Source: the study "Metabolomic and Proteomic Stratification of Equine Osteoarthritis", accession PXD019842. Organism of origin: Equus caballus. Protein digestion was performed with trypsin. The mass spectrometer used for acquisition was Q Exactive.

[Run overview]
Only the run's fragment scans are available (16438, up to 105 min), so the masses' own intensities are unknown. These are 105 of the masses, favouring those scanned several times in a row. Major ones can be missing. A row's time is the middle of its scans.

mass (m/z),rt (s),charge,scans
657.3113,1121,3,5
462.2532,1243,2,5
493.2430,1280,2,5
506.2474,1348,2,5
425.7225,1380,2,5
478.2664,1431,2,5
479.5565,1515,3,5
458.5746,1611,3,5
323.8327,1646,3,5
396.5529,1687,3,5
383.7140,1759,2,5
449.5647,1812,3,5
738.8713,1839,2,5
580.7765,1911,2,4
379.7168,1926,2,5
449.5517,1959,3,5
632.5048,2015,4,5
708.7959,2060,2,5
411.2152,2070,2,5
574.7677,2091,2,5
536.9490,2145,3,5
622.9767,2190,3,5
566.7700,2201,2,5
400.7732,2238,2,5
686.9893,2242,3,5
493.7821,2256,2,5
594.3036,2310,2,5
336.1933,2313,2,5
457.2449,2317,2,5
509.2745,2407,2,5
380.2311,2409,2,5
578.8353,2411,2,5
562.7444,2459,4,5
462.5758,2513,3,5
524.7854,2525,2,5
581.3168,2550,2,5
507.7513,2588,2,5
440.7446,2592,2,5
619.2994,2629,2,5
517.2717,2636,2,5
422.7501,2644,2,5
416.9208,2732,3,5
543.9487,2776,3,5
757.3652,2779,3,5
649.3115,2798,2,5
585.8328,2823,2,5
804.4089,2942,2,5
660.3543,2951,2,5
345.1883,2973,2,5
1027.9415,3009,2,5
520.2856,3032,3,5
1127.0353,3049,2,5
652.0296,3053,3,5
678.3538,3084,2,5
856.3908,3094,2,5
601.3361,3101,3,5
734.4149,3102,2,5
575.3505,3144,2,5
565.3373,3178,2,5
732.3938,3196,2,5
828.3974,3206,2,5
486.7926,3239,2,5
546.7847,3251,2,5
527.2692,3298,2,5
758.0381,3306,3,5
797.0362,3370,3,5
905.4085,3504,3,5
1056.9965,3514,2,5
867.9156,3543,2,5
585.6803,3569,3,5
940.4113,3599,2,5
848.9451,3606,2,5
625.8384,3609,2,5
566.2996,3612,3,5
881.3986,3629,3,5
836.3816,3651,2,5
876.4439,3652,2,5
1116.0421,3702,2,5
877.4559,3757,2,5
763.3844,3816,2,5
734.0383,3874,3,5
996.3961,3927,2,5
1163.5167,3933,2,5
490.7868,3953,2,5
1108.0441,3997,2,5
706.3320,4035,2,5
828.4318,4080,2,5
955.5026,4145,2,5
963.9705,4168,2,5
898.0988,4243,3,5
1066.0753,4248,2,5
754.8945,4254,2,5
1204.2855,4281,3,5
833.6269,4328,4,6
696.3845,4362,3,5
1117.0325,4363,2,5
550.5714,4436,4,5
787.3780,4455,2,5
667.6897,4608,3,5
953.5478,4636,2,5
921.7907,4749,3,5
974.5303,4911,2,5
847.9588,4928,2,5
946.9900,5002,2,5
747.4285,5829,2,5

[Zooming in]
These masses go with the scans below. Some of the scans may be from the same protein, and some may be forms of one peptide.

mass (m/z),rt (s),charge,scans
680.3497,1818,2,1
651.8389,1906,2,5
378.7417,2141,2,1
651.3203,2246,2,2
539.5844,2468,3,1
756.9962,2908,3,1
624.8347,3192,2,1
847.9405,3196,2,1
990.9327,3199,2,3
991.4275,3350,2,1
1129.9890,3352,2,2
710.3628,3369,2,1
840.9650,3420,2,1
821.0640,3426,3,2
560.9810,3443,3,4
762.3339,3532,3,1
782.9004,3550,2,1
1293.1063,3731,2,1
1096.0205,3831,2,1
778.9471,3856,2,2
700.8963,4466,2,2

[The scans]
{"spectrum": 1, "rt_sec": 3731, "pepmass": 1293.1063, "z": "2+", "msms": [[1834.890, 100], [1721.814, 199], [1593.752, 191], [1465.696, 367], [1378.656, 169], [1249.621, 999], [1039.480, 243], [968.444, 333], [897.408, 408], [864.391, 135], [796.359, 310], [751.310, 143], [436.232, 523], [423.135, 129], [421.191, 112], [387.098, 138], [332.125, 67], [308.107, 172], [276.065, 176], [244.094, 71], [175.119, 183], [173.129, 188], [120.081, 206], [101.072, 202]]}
Candidates, best first:
* SLQDC(cam)FLQQSEPLAATSTGDFNR (99%)
Source protein: Thrombospondin-4 (THBS4, F7E0P3)
Identified fragments:
  101.072 Q immonium
  120.081 F immonium
  173.129 a2
  175.119 y1
  244.094 QD internal
  276.065 DC(cam) internal
  308.107 C(cam)F internal
  421.191 C(cam)FL internal
  423.135 DC(cam)F internal
  436.232 y3
  751.310 b6
  796.359 y7
  864.391 b7
  897.408 y8
  968.444 y9
  1039.480 y10
  1249.621 y12
  1378.656 y13
  1465.696 y14
  1593.752 y15
  1721.814 y16
  1834.890 y17

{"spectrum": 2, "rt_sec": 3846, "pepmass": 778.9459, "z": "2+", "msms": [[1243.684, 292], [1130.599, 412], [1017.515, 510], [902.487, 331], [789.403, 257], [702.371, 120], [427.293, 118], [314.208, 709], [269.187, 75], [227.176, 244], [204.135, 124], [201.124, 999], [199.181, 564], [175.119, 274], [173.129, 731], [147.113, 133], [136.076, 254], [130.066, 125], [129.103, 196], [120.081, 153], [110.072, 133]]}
Candidates, best first:
* SLILLDLSYNHLR (99%)
Source protein: Fibromodulin (FMOD, A2Q126)
Identified fragments:
  110.072 H immonium
  136.076 Y immonium
  173.129 a2
  175.119 y1
  199.181 LI-CO internal
  201.124 b2
  227.176 LI internal
  314.208 b3
  427.293 b4
  702.371 y5
  789.403 y6
  902.487 y7
  1017.515 y8
  1130.599 y9
  1243.684 y10

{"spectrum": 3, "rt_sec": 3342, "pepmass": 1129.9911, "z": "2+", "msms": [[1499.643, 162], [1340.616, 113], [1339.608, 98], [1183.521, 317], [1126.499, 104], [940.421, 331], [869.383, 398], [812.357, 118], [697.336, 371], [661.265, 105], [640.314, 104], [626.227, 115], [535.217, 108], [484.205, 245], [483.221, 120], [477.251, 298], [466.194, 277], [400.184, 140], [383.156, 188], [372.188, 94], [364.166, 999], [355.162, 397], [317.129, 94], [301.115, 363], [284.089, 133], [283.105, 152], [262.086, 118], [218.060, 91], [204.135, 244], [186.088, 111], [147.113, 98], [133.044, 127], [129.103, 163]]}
Candidates, best first:
* QGDVTC(cam)VC(cam)GVGWAGDGYIC(cam)GK (99%)
Source protein: Thrombospondin-4 (THBS4, F7E0P3)
Identified fragments:
  129.103 y1-H2O
  133.044 C(cam) immonium
  147.113 y1
  186.088 b2
  204.135 y2
  218.060 C(cam)G internal
  262.086 TC(cam) internal
  283.105 b3-H2O
  284.089 b3-NH3
  301.115 b3
  317.129 VC(cam)G internal
  364.166 y3
  372.188 a4
  383.156 b4-NH3
  400.184 b4
  477.251 y4
  483.221 b5-H2O
  484.205 b5-NH3
  640.314 y5
  661.265 b6
  697.336 y6
  812.357 y7
  869.383 y8
  940.421 y9
  1126.499 y10
  1183.521 y11
  1339.608 y13
  1340.616 y13 13C
  1499.643 y14

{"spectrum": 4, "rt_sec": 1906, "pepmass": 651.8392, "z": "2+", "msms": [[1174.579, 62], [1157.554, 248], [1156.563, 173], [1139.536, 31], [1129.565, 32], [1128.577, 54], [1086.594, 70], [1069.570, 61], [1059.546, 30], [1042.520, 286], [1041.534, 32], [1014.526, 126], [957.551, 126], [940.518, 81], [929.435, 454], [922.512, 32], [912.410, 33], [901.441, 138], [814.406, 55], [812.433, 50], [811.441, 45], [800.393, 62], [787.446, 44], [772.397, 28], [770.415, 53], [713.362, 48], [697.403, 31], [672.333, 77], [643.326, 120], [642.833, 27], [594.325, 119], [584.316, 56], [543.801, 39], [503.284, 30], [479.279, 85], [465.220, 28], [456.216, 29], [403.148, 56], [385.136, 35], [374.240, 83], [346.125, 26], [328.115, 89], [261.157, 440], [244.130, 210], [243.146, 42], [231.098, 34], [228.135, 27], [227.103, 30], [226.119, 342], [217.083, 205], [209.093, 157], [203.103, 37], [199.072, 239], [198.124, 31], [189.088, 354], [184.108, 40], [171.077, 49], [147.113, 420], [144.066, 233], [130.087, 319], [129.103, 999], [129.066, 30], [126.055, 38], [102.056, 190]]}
Candidates, best first:
* DTEGLRQELNK (99%)
Source protein: Apolipoprotein A-I (APOA1, A0A9L0RR06)
Identified fragments:
  102.056 E immonium
  129.103 y1-H2O
  130.087 y1-NH3
  147.113 y1
  189.088 a2
  199.072 b2-H2O
  203.103 TE-CO internal
  217.083 b2
  228.135 LN internal
  231.098 TE internal
  243.146 y2-H2O
  244.130 y2-NH3
  261.157 y2
  328.115 b3-H2O
  346.125 b3
  374.240 y3
  385.136 b4-H2O
  403.148 b4
  456.216 b8-H2O++
  465.220 b8++
  479.279 y8++
  503.284 y4
  543.801 y9++
  594.325 y10++
  642.833 precursor-H2O++
  643.326 precursor-NH3++
  672.333 b6
  770.415 y6-NH3
  772.397 a7
  787.446 y6
  800.393 b7
  901.441 a8
  912.410 b8-NH3
  929.435 b8
  940.518 y8-NH3
  957.551 y8
  1014.526 a9
  1042.520 b9
  1069.570 y9-NH3
  1086.594 y9
  1139.536 b10-NH3
  1156.563 b10

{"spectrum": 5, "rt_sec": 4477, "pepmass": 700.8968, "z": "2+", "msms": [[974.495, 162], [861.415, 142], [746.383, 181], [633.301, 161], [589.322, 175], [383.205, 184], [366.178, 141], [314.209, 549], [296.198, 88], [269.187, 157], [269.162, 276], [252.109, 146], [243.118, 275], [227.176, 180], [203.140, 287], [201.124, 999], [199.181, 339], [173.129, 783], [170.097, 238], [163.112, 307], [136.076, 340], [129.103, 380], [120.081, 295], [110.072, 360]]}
Relative to scan 2, this peptide measures about 156.10 Da lighter. Shared peaks include that scan's b2 and b3. Shifted by that mass: that scan's y6 to 633.301 (y5 here), y7 to 746.383 (y6 here), y8 to 861.415 (y7 here), y9 to 974.495 (y8 here).
Candidates, best first:
* SLILLDLSYNHL (99%)
Source protein: Fibromodulin (FMOD, A2Q126)
Identified fragments:
  110.072 H immonium
  136.076 Y immonium
  173.129 a2
  199.181 LI-CO internal
  201.124 b2
  227.176 LI internal
  252.109 NH internal
  269.162 y2
  296.198 b3-H2O
  314.209 b3
  366.178 y3-NH3
  383.205 y3
  633.301 y5
  746.383 y6
  861.415 y7
  974.495 y8

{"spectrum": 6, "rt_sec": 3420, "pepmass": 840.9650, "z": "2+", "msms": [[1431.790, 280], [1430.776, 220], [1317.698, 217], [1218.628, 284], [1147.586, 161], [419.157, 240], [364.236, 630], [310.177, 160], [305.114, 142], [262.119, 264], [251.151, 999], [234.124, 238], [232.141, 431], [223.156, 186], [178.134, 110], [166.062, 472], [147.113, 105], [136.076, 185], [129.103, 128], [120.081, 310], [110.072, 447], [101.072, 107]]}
Candidates, best first:
* IHLVAFNNLQLADGR (90%)
Source protein: Thrombospondin-4 (THBS4, F7E0P3)
Identified fragments:
  101.072 Q immonium
  110.072 H immonium
  120.081 F immonium
  223.156 a2
  232.141 y2
  234.124 FN-CO internal
  251.151 b2
  262.119 FN internal
  364.236 b3
  1147.586 y10
  1218.628 y11
  1317.698 y12
  1430.776 y13
  1431.790 b13-H2O

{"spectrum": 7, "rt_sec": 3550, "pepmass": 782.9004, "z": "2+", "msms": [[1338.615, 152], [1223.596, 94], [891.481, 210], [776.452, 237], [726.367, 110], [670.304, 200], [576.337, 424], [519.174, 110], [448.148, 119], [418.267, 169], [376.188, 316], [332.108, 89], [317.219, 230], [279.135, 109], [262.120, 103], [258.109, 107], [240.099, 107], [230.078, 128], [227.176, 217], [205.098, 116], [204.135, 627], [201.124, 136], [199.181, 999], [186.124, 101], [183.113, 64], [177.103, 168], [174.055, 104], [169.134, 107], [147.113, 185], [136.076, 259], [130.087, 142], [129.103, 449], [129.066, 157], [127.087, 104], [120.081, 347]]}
Candidates, best first:
* LLDNW(diox)DSLGTTLGK (90%)
Source protein: Apolipoprotein A-I (APOA1, A0A9L0RR06)
Identified fragments:
  129.103 y1-H2O
  130.087 y1-NH3
  147.113 y1
  183.113 SL-H2O internal
  186.124 y2-H2O
  199.181 a2
  201.124 SL internal
  204.135 y2
  227.176 b2
  230.078 DN internal
  317.219 y3
  418.267 y4
  448.148 DNW(diox) internal
  576.337 y6
  776.452 y8
  891.481 y9
  1223.596 y11
  1338.615 y12

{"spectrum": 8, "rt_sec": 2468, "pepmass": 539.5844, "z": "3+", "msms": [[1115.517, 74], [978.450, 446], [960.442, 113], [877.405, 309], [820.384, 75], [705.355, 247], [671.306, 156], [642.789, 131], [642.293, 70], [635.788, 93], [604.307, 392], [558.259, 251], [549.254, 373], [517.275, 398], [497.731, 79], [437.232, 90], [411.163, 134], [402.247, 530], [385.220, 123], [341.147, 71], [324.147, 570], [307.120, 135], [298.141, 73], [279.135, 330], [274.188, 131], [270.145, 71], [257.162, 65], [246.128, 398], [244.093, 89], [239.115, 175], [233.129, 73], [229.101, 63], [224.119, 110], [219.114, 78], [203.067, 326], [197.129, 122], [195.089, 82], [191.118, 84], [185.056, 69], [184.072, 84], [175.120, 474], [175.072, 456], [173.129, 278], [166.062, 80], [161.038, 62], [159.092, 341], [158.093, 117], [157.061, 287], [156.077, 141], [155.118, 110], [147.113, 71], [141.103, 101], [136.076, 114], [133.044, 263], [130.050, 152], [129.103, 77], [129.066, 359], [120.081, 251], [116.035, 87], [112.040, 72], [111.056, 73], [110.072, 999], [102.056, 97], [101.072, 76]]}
Candidates, best first:
* N(deam)SLWHTGDTSDQVR (98%)
Source protein: Thrombospondin-4 (THBS4, F7E0P3)
Identified fragments:
  101.072 Q immonium
  110.072 H immonium
  158.093 y1-NH3
  159.092 W immonium
  175.072 a2
  175.120 y1
  185.056 b2-H2O
  203.067 b2
  239.115 HT internal
  244.093 DQ internal
  257.162 y2-NH3
  274.188 y2
  298.141 b3-H2O
  324.147 WH internal
  385.220 y3-NH3
  402.247 y3
  411.163 HTGD internal
  437.232 LWH internal
  517.275 y4
  549.254 y10-H2O++
  558.259 y10++
  604.307 y5
  642.293 y11-H2O++
  642.789 y11-NH3++
  705.355 y6
  820.384 y7
  877.405 y8
  960.442 y9-H2O
  978.450 y9
  1115.517 y10

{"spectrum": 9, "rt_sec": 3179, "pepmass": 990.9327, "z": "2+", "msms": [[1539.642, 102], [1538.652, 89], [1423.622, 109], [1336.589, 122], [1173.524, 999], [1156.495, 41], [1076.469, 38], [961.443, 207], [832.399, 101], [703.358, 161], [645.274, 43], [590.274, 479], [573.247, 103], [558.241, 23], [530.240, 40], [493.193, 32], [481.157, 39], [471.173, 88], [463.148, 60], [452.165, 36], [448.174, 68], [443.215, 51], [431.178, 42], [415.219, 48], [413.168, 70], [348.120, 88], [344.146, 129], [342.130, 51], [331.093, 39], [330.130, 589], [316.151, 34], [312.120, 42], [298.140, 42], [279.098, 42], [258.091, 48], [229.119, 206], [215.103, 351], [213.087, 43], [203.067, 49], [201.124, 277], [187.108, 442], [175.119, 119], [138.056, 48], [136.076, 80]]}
Candidates, best first:
* DVDIDSYPDEELPC(cam)SAR (99%)
Source protein: Thrombospondin-4 (THBS4, F7E0P3)
Identified fragments:
  136.076 Y immonium
  175.119 y1
  187.108 a2
  201.124 DI-CO internal
  203.067 DS internal
  213.087 PD internal
  215.103 b2
  229.119 DI internal
  258.091 PC(cam) internal
  298.140 IDS-H2O internal
  312.120 b3-H2O
  316.151 IDS internal
  330.130 b3
  342.130 PDE internal
  344.146 DID internal
  415.219 a4
  431.178 DIDS internal
  443.215 b4
  471.173 PDEE internal
  558.241 b5
  573.247 y5-NH3
  590.274 y5
  645.274 b6
  703.358 y6
  832.399 y7
  961.443 y8
  1076.469 y9
  1156.495 y10-NH3
  1173.524 y10
  1336.589 y11
  1423.622 y12
  1538.652 y13

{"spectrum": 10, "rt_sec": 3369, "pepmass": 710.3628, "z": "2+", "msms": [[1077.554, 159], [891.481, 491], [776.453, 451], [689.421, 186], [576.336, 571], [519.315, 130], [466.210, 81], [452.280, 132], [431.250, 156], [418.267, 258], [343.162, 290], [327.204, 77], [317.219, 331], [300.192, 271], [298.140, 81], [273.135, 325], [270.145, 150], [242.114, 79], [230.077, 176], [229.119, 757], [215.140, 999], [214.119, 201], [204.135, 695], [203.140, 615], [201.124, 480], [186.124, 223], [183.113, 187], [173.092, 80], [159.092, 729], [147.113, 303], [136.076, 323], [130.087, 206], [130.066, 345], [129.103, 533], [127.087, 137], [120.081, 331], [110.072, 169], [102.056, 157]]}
Relative to scan 7, this peptide measures about 145.08 Da lighter. The peaks in common include that scan's y1, y2, y3, y4, y6, y8 and y9.
Candidates, best first:
* LDNWDSLGTTLGK (99%)
Source protein: Apolipoprotein A-I (APOA1, A0A9L0RR06)
Identified fragments:
  129.103 y1-H2O
  130.087 y1-NH3
  147.113 y1
  159.092 W immonium
  186.124 y2-H2O
  201.124 a2
  204.135 y2
  215.140 TL internal
  229.119 b2
  230.077 DN internal
  300.192 y3-NH3
  317.219 y3
  343.162 b3
  418.267 y4
  519.315 y5
  576.336 y6
  689.421 y7
  776.453 y8
  891.481 y9
  1077.554 y10

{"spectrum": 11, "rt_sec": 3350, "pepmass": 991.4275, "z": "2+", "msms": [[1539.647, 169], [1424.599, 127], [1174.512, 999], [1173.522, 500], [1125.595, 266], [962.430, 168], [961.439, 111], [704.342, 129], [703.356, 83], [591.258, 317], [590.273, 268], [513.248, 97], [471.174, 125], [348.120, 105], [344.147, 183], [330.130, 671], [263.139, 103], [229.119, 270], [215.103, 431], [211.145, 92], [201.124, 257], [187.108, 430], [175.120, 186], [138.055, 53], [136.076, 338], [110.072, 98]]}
Candidates, best first: no peptide assigned

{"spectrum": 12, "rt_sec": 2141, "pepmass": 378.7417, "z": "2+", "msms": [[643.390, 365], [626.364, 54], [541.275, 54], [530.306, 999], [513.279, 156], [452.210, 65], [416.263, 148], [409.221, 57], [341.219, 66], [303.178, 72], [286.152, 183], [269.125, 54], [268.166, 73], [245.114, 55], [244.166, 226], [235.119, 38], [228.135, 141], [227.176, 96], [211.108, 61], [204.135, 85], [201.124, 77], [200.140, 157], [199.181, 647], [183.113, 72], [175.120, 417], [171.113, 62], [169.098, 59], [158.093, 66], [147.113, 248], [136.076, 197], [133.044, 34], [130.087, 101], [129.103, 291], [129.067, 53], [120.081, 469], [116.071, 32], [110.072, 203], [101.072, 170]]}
Candidates, best first:
* QVIAVAR (30%)
* (cam)-AVLLAGR (25%)
* LLLNGAR (15%)
* other (30%)
More than one sequence is compatible with the scan.
Identified fragments, assuming the first:
  101.072 a1
  158.093 y1-NH3
  175.120 y1
  200.140 a2
  211.108 b2-NH3
  228.135 b2
  341.219 b3
  416.263 y4

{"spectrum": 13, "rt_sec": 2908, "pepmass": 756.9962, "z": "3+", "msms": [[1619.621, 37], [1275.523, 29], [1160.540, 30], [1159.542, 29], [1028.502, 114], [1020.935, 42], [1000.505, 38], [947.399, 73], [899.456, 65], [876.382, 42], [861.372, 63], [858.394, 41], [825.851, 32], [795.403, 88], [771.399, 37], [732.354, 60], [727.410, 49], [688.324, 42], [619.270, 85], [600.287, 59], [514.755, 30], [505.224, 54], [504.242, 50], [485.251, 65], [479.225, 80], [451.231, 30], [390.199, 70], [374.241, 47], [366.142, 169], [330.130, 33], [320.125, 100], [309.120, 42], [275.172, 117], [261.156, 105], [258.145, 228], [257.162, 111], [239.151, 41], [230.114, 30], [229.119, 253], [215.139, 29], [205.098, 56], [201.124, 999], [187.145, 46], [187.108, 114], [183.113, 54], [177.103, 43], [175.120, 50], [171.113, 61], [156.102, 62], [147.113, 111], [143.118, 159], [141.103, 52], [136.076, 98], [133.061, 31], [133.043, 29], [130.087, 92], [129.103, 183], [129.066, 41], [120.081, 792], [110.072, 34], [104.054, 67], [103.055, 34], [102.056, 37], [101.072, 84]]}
Candidates, best first:
* DIFGDAC(cam)DNC(cam)RNVLNN(deam)DQK (50%)
* DIFGDAC(cam)DNC(cam)RNVLN(deam)NDQK (50%)
The site of the modification is ambiguous.
Source protein: Thrombospondin-4 (THBS4, F7E0P3)
Identified fragments, assuming the first:
  101.072 Q immonium
  120.081 F immonium
  129.103 y1-H2O
  130.087 y1-NH3
  133.043 C(cam) immonium
  147.113 y1
  177.103 FG-CO internal
  201.124 a2
  205.098 FG internal
  229.119 b2
  257.162 y2-H2O
  258.145 y2-NH3
  275.172 y2
  320.125 FGD internal
  390.199 y3
  505.224 y4
  619.270 b6
  688.324 y11++
  732.354 y6
  825.851 b14++
  861.372 y14++
  947.399 y16++
  1020.935 y17++

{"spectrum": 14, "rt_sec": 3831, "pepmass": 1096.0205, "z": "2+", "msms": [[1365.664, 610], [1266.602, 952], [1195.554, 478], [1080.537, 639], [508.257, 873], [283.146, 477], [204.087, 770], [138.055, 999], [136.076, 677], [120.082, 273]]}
Candidates, best first:
* FYEGSELVADSGVTIDTTMR (90%)
Source protein: Thrombospondin-4 (THBS4, F7E0P3)
Identified fragments:
  120.082 F immonium
  136.076 Y immonium
  283.146 a2
  508.257 y4
  1080.537 y10
  1195.554 y11
  1266.602 y12
  1365.664 y13

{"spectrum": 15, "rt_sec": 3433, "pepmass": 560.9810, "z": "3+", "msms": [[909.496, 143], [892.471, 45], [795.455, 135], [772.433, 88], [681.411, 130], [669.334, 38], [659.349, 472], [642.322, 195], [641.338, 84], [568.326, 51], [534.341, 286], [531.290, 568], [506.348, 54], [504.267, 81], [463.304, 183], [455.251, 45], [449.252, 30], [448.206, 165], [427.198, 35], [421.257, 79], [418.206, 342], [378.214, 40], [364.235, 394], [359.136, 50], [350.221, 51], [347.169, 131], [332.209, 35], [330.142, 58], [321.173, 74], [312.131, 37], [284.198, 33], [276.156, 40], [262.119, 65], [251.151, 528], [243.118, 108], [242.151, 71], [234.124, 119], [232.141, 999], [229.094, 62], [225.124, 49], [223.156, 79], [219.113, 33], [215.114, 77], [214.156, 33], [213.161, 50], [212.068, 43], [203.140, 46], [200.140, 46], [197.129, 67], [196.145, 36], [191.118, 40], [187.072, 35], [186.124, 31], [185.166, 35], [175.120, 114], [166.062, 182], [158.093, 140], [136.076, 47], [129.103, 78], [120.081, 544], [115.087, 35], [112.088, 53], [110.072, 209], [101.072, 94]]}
The same neutral mass as scan 6, at another charge and at about the same time. Recurring here: scan 6's b2, b3 and y2.
Candidates, best first:
* IHLVAFNNLQLADGR (99%)
Source protein: Thrombospondin-4 (THBS4, F7E0P3)
Identified fragments:
  101.072 Q immonium
  110.072 H immonium
  112.088 R-NH3 immonium
  120.081 F immonium
  158.093 y1-NH3
  175.120 y1
  185.166 LV-CO internal
  187.072 AD internal
  191.118 AF-CO internal
  213.161 LV internal
  214.156 LQ-CO internal
  215.114 y2-NH3
  219.113 AF internal
  223.156 a2
  229.094 NN internal
  232.141 y2
  234.124 FN-CO internal
  242.151 LQ internal
  251.151 b2
  262.119 FN internal
  284.198 LVA internal
  321.173 y6-H2O++
  330.142 y3-NH3
  347.169 y3
  350.221 HLV internal
  364.235 b3
  418.206 y4
  421.257 HLVA internal
  455.251 b8++
  463.304 b4
  506.348 a5
  531.290 y5
  534.341 b5
  641.338 y6-H2O
  642.322 y6-NH3
  659.349 y6
  681.411 b6
  772.433 y7
  795.455 b7
  892.471 b8-NH3
  909.496 b8

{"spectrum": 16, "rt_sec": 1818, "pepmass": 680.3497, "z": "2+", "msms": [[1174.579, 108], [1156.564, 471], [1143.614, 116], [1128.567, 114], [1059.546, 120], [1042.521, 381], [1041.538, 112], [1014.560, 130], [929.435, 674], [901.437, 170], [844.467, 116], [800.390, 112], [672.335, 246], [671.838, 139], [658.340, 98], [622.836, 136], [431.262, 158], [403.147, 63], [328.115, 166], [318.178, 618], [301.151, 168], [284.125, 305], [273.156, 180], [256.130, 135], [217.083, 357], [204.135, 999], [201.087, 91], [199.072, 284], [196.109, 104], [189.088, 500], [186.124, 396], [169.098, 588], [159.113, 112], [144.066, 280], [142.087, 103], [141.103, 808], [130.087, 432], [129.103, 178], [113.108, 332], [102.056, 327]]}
Candidates, best first: no peptide assigned

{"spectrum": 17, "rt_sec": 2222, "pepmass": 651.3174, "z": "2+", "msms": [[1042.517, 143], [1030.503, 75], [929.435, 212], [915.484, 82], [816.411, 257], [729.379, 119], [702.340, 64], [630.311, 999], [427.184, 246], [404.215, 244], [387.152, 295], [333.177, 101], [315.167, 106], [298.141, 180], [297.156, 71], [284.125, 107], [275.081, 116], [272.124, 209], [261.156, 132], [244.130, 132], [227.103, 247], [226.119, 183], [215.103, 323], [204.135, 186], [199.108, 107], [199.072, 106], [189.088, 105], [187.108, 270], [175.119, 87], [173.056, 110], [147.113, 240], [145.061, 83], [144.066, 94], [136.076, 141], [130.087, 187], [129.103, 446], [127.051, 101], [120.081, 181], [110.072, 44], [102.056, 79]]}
Candidates, best first:
* GDVDVSVPEAEGK (99%)
Source protein: AHNAK nucleoprotein (AHNAK, A0A3Q2HJF2)
Identified fragments:
  102.056 E immonium
  129.103 y1-H2O
  130.087 y1-NH3
  145.061 a2
  147.113 y1
  173.056 b2
  187.108 y2-NH3
  199.108 PE-CO internal
  204.135 y2
  215.103 DV internal
  227.103 PE internal
  244.130 a3
  272.124 b3
  298.141 PEA internal
  315.167 y3-H2O
  333.177 y3
  387.152 b4
  404.215 y4
  427.184 PEAE internal
  630.311 y6
  729.379 y7
  816.411 y8
  915.484 y9
  1030.503 y10

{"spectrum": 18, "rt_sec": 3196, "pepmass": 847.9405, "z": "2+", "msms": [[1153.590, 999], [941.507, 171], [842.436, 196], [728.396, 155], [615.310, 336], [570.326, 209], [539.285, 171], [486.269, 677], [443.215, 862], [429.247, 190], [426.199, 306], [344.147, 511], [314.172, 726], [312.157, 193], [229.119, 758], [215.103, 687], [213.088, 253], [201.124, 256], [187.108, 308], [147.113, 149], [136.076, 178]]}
Candidates, best first:
* VDVEVPDVNIEGPNAK (99%)
Source protein: AHNAK nucleoprotein (AHNAK, A0A3Q2HJF2)
Identified fragments:
  147.113 y1
  187.108 a2
  201.124 y2-NH3
  213.088 PD internal
  215.103 b2
  229.119 VE internal
  312.157 VPD internal
  314.172 b3
  344.147 DVE internal
  426.199 PDVN internal
  429.247 y4
  443.215 b4
  486.269 y5
  539.285 PDVNI internal
  615.310 y6
  728.396 y7
  842.436 y8
  941.507 y9
  1153.590 y11

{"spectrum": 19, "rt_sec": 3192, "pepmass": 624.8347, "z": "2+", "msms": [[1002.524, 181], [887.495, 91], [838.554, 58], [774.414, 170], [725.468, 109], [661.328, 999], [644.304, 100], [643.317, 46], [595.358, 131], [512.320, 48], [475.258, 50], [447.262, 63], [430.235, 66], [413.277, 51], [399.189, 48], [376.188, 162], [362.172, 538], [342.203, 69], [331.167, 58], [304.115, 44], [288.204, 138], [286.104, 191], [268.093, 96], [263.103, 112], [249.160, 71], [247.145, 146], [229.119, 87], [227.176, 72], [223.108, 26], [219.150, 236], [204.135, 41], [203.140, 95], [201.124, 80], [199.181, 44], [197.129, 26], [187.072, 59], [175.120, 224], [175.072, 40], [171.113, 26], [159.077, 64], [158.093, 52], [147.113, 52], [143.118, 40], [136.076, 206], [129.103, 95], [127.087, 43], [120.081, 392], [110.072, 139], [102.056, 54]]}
Candidates, best first:
* VFDLLPSSSQR (99%)
Source protein: Thrombospondin-4 (THBS4, F7E0P3)
Identified fragments:
  120.081 F immonium
  158.093 y1-NH3
  175.072 SS internal
  175.120 y1
  199.181 LL-CO internal
  201.124 DL-CO internal
  219.150 a2
  227.176 LL internal
  229.119 DL internal
  247.145 b2
  263.103 FD internal
  331.167 y6++
  342.203 DLL internal
  362.172 b3
  376.188 FDL internal
  447.262 a4
  475.258 b4
  643.317 y6-H2O
  644.304 y6-NH3
  661.328 y6
  774.414 y7
  887.495 y8
  1002.524 y9

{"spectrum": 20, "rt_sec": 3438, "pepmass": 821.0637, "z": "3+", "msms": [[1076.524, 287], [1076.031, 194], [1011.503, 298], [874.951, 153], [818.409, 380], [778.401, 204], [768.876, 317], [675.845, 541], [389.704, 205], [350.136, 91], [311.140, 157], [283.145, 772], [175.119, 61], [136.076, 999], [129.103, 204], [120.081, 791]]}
Candidates, best first:
* FYEGSELVADSGVTIDTTMRGGR (90%)
Source protein: Thrombospondin-4 (THBS4, F7E0P3)
Identified fragments:
  120.081 F immonium
  136.076 Y immonium
  175.119 y1
  283.145 a2
  311.140 b2
  350.136 YEG internal
  389.704 y7++
  675.845 y13++
  768.876 y15++
  778.401 y7
  818.409 y16++
  874.951 y17++
  1011.503 y20++
  1076.031 y21++
  1076.524 y21++ 13C

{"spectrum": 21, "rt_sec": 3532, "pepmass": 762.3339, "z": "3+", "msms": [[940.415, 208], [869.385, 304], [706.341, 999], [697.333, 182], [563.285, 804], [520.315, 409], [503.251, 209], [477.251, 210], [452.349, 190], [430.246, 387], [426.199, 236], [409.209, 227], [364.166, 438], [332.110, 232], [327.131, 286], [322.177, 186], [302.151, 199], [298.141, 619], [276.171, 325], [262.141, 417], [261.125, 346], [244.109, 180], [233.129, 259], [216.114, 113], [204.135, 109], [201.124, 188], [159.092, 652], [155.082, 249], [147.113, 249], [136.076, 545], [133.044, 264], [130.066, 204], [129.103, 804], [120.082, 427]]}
Against scan 3, the neutral mass is about 26.01 Da heavier. Shared peaks include that scan's y1, y2, y3, y4, y6, y8 and y9. Shifted by that mass: scan 3's b3 to 327.131, b4 to 426.199.
Candidates, best first:
* (+26)-QGDVTC(cam)VC(cam)GVGWAGDGYIC(cam)GK (90%)
Source protein: Thrombospondin-4 (THBS4, F7E0P3)
Identified fragments:
  129.103 y1-H2O
  133.044 C(cam) immonium
  136.076 Y immonium
  147.113 y1
  155.082 b1
  159.092 W immonium
  204.135 y2
  327.131 b3
  364.166 y3
  426.199 b4
  477.251 y4
  697.333 y6
  869.385 y8
  940.415 y9

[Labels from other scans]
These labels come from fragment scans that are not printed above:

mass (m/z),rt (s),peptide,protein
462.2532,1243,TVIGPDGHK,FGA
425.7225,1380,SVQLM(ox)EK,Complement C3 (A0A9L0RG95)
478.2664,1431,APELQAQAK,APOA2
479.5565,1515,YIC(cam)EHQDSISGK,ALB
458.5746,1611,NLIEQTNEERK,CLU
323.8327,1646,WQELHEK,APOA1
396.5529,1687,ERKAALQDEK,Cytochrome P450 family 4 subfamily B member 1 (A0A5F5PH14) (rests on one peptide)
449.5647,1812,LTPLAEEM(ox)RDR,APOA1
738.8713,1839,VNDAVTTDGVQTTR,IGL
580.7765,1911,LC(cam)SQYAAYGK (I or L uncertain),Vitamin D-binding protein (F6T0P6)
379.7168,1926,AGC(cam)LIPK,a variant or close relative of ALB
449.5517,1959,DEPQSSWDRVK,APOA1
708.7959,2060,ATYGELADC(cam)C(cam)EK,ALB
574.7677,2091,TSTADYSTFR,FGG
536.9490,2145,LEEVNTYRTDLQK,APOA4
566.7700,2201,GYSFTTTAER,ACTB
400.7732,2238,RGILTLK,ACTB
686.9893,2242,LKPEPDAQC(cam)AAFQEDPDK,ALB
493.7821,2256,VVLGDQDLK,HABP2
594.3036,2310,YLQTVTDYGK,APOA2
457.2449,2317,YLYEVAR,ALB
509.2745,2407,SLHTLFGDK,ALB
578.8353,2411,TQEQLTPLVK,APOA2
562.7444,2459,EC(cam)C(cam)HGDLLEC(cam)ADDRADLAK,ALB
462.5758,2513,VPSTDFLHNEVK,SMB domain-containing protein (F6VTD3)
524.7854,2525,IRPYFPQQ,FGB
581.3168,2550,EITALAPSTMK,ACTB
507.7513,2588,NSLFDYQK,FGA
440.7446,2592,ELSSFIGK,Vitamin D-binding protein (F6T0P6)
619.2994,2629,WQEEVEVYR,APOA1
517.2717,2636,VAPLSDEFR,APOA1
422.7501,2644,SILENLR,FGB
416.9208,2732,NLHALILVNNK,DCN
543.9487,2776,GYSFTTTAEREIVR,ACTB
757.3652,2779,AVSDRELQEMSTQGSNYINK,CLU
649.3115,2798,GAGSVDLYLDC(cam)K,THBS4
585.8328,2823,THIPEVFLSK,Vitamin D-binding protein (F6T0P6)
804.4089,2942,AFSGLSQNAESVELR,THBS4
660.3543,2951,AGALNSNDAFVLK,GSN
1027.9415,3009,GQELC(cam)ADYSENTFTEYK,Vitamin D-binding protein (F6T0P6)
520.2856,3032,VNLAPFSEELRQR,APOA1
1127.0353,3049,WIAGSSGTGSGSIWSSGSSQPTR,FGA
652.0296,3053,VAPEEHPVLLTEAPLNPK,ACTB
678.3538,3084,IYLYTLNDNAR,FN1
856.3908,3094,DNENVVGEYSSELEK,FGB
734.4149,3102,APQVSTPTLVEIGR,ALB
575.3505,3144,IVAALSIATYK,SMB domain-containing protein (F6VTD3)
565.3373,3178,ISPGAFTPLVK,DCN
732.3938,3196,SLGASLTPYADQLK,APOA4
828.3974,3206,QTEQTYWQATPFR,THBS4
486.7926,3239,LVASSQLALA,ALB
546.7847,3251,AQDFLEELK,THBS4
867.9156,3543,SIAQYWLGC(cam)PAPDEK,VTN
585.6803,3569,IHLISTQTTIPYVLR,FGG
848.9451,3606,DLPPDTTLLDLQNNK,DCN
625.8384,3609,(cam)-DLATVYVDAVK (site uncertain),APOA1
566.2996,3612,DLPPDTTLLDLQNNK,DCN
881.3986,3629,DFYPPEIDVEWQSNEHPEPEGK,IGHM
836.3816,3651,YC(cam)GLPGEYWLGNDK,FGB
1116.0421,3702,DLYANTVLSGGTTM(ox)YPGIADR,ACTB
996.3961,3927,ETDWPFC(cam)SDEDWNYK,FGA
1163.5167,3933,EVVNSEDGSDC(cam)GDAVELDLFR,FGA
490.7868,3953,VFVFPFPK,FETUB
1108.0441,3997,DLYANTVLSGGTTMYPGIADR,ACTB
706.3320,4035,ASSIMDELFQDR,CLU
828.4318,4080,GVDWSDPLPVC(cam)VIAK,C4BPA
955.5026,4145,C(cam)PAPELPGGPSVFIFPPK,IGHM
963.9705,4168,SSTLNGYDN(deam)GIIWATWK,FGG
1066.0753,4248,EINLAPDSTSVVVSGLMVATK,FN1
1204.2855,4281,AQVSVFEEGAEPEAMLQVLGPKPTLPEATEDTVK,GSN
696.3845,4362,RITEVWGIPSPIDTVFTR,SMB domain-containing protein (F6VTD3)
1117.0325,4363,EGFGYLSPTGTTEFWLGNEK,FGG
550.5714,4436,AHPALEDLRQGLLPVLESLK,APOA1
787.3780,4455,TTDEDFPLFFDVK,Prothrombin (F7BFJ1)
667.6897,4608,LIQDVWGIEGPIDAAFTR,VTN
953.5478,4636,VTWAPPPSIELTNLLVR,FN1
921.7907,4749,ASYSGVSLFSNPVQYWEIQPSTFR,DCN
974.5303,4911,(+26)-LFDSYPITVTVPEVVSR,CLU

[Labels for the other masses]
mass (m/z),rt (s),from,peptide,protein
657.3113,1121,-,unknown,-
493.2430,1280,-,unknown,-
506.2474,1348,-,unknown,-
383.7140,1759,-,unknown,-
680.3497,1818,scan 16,unknown,-
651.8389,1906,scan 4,DTEGLRQELNK,APOA1
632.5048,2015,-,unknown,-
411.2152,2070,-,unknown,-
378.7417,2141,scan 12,QVIAVAR (only a guess),-
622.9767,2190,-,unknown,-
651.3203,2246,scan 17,GDVDVSVPEAEGK,AHNAK
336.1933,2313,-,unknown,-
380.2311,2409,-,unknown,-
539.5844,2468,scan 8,N(deam)SLWHTGDTSDQVR,THBS4
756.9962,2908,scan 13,DIFGDAC(cam)DNC(cam)RNVLNN(deam)DQK (site uncertain),THBS4
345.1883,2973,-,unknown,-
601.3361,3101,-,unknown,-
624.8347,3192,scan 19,VFDLLPSSSQR,THBS4
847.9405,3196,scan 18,VDVEVPDVNIEGPNAK,AHNAK
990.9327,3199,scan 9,DVDIDSYPDEELPC(cam)SAR,THBS4
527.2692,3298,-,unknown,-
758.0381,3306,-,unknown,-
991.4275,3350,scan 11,unknown,-
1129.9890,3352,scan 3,QGDVTC(cam)VC(cam)GVGWAGDGYIC(cam)GK,THBS4
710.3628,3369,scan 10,LDNWDSLGTTLGK,APOA1
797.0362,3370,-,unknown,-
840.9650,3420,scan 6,IHLVAFNNLQLADGR,THBS4
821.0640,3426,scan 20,FYEGSELVADSGVTIDTTMRGGR,THBS4
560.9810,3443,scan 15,IHLVAFNNLQLADGR,THBS4
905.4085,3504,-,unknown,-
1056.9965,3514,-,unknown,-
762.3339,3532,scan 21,(+26)-QGDVTC(cam)VC(cam)GVGWAGDGYIC(cam)GK,THBS4
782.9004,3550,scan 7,LLDNW(diox)DSLGTTLGK,APOA1
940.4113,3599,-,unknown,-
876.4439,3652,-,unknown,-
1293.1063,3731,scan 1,SLQDC(cam)FLQQSEPLAATSTGDFNR,THBS4
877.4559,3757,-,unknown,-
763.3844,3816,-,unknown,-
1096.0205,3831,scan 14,FYEGSELVADSGVTIDTTMR,THBS4
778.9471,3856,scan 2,SLILLDLSYNHLR,FMOD
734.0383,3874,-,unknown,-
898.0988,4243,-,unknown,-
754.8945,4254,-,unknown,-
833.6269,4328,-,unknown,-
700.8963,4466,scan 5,SLILLDLSYNHL,FMOD
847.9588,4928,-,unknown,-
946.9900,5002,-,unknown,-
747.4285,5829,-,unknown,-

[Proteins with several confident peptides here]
- Scans 1, 3, 6, 8, 9, 13, 14, 15, 19, 20 and 21: 9 peptides of Thrombospondin-4 (THBS4, F7E0P3). These scans cover residues 30-40, 109-123, 199-221, 443-480, 537-555, 851-864 and 898-920 of its 961 residues.
- Scans 2 and 5: 2 peptides of Fibromodulin (FMOD, A2Q126). These scans cover residues 224-236 of its 376 residues.
- Scans 4, 7 and 10: 3 peptides of Apolipoprotein A-I (APOA1, A0A9L0RR06). These scans cover residues 69-82 and 101-111 of its 251 residues.
- Scans 17 and 18: 2 peptides of AHNAK nucleoprotein (AHNAK, A0A3Q2HJF2). These scans cover residues 1418-1433 and 2465-2477 of its 5885 residues.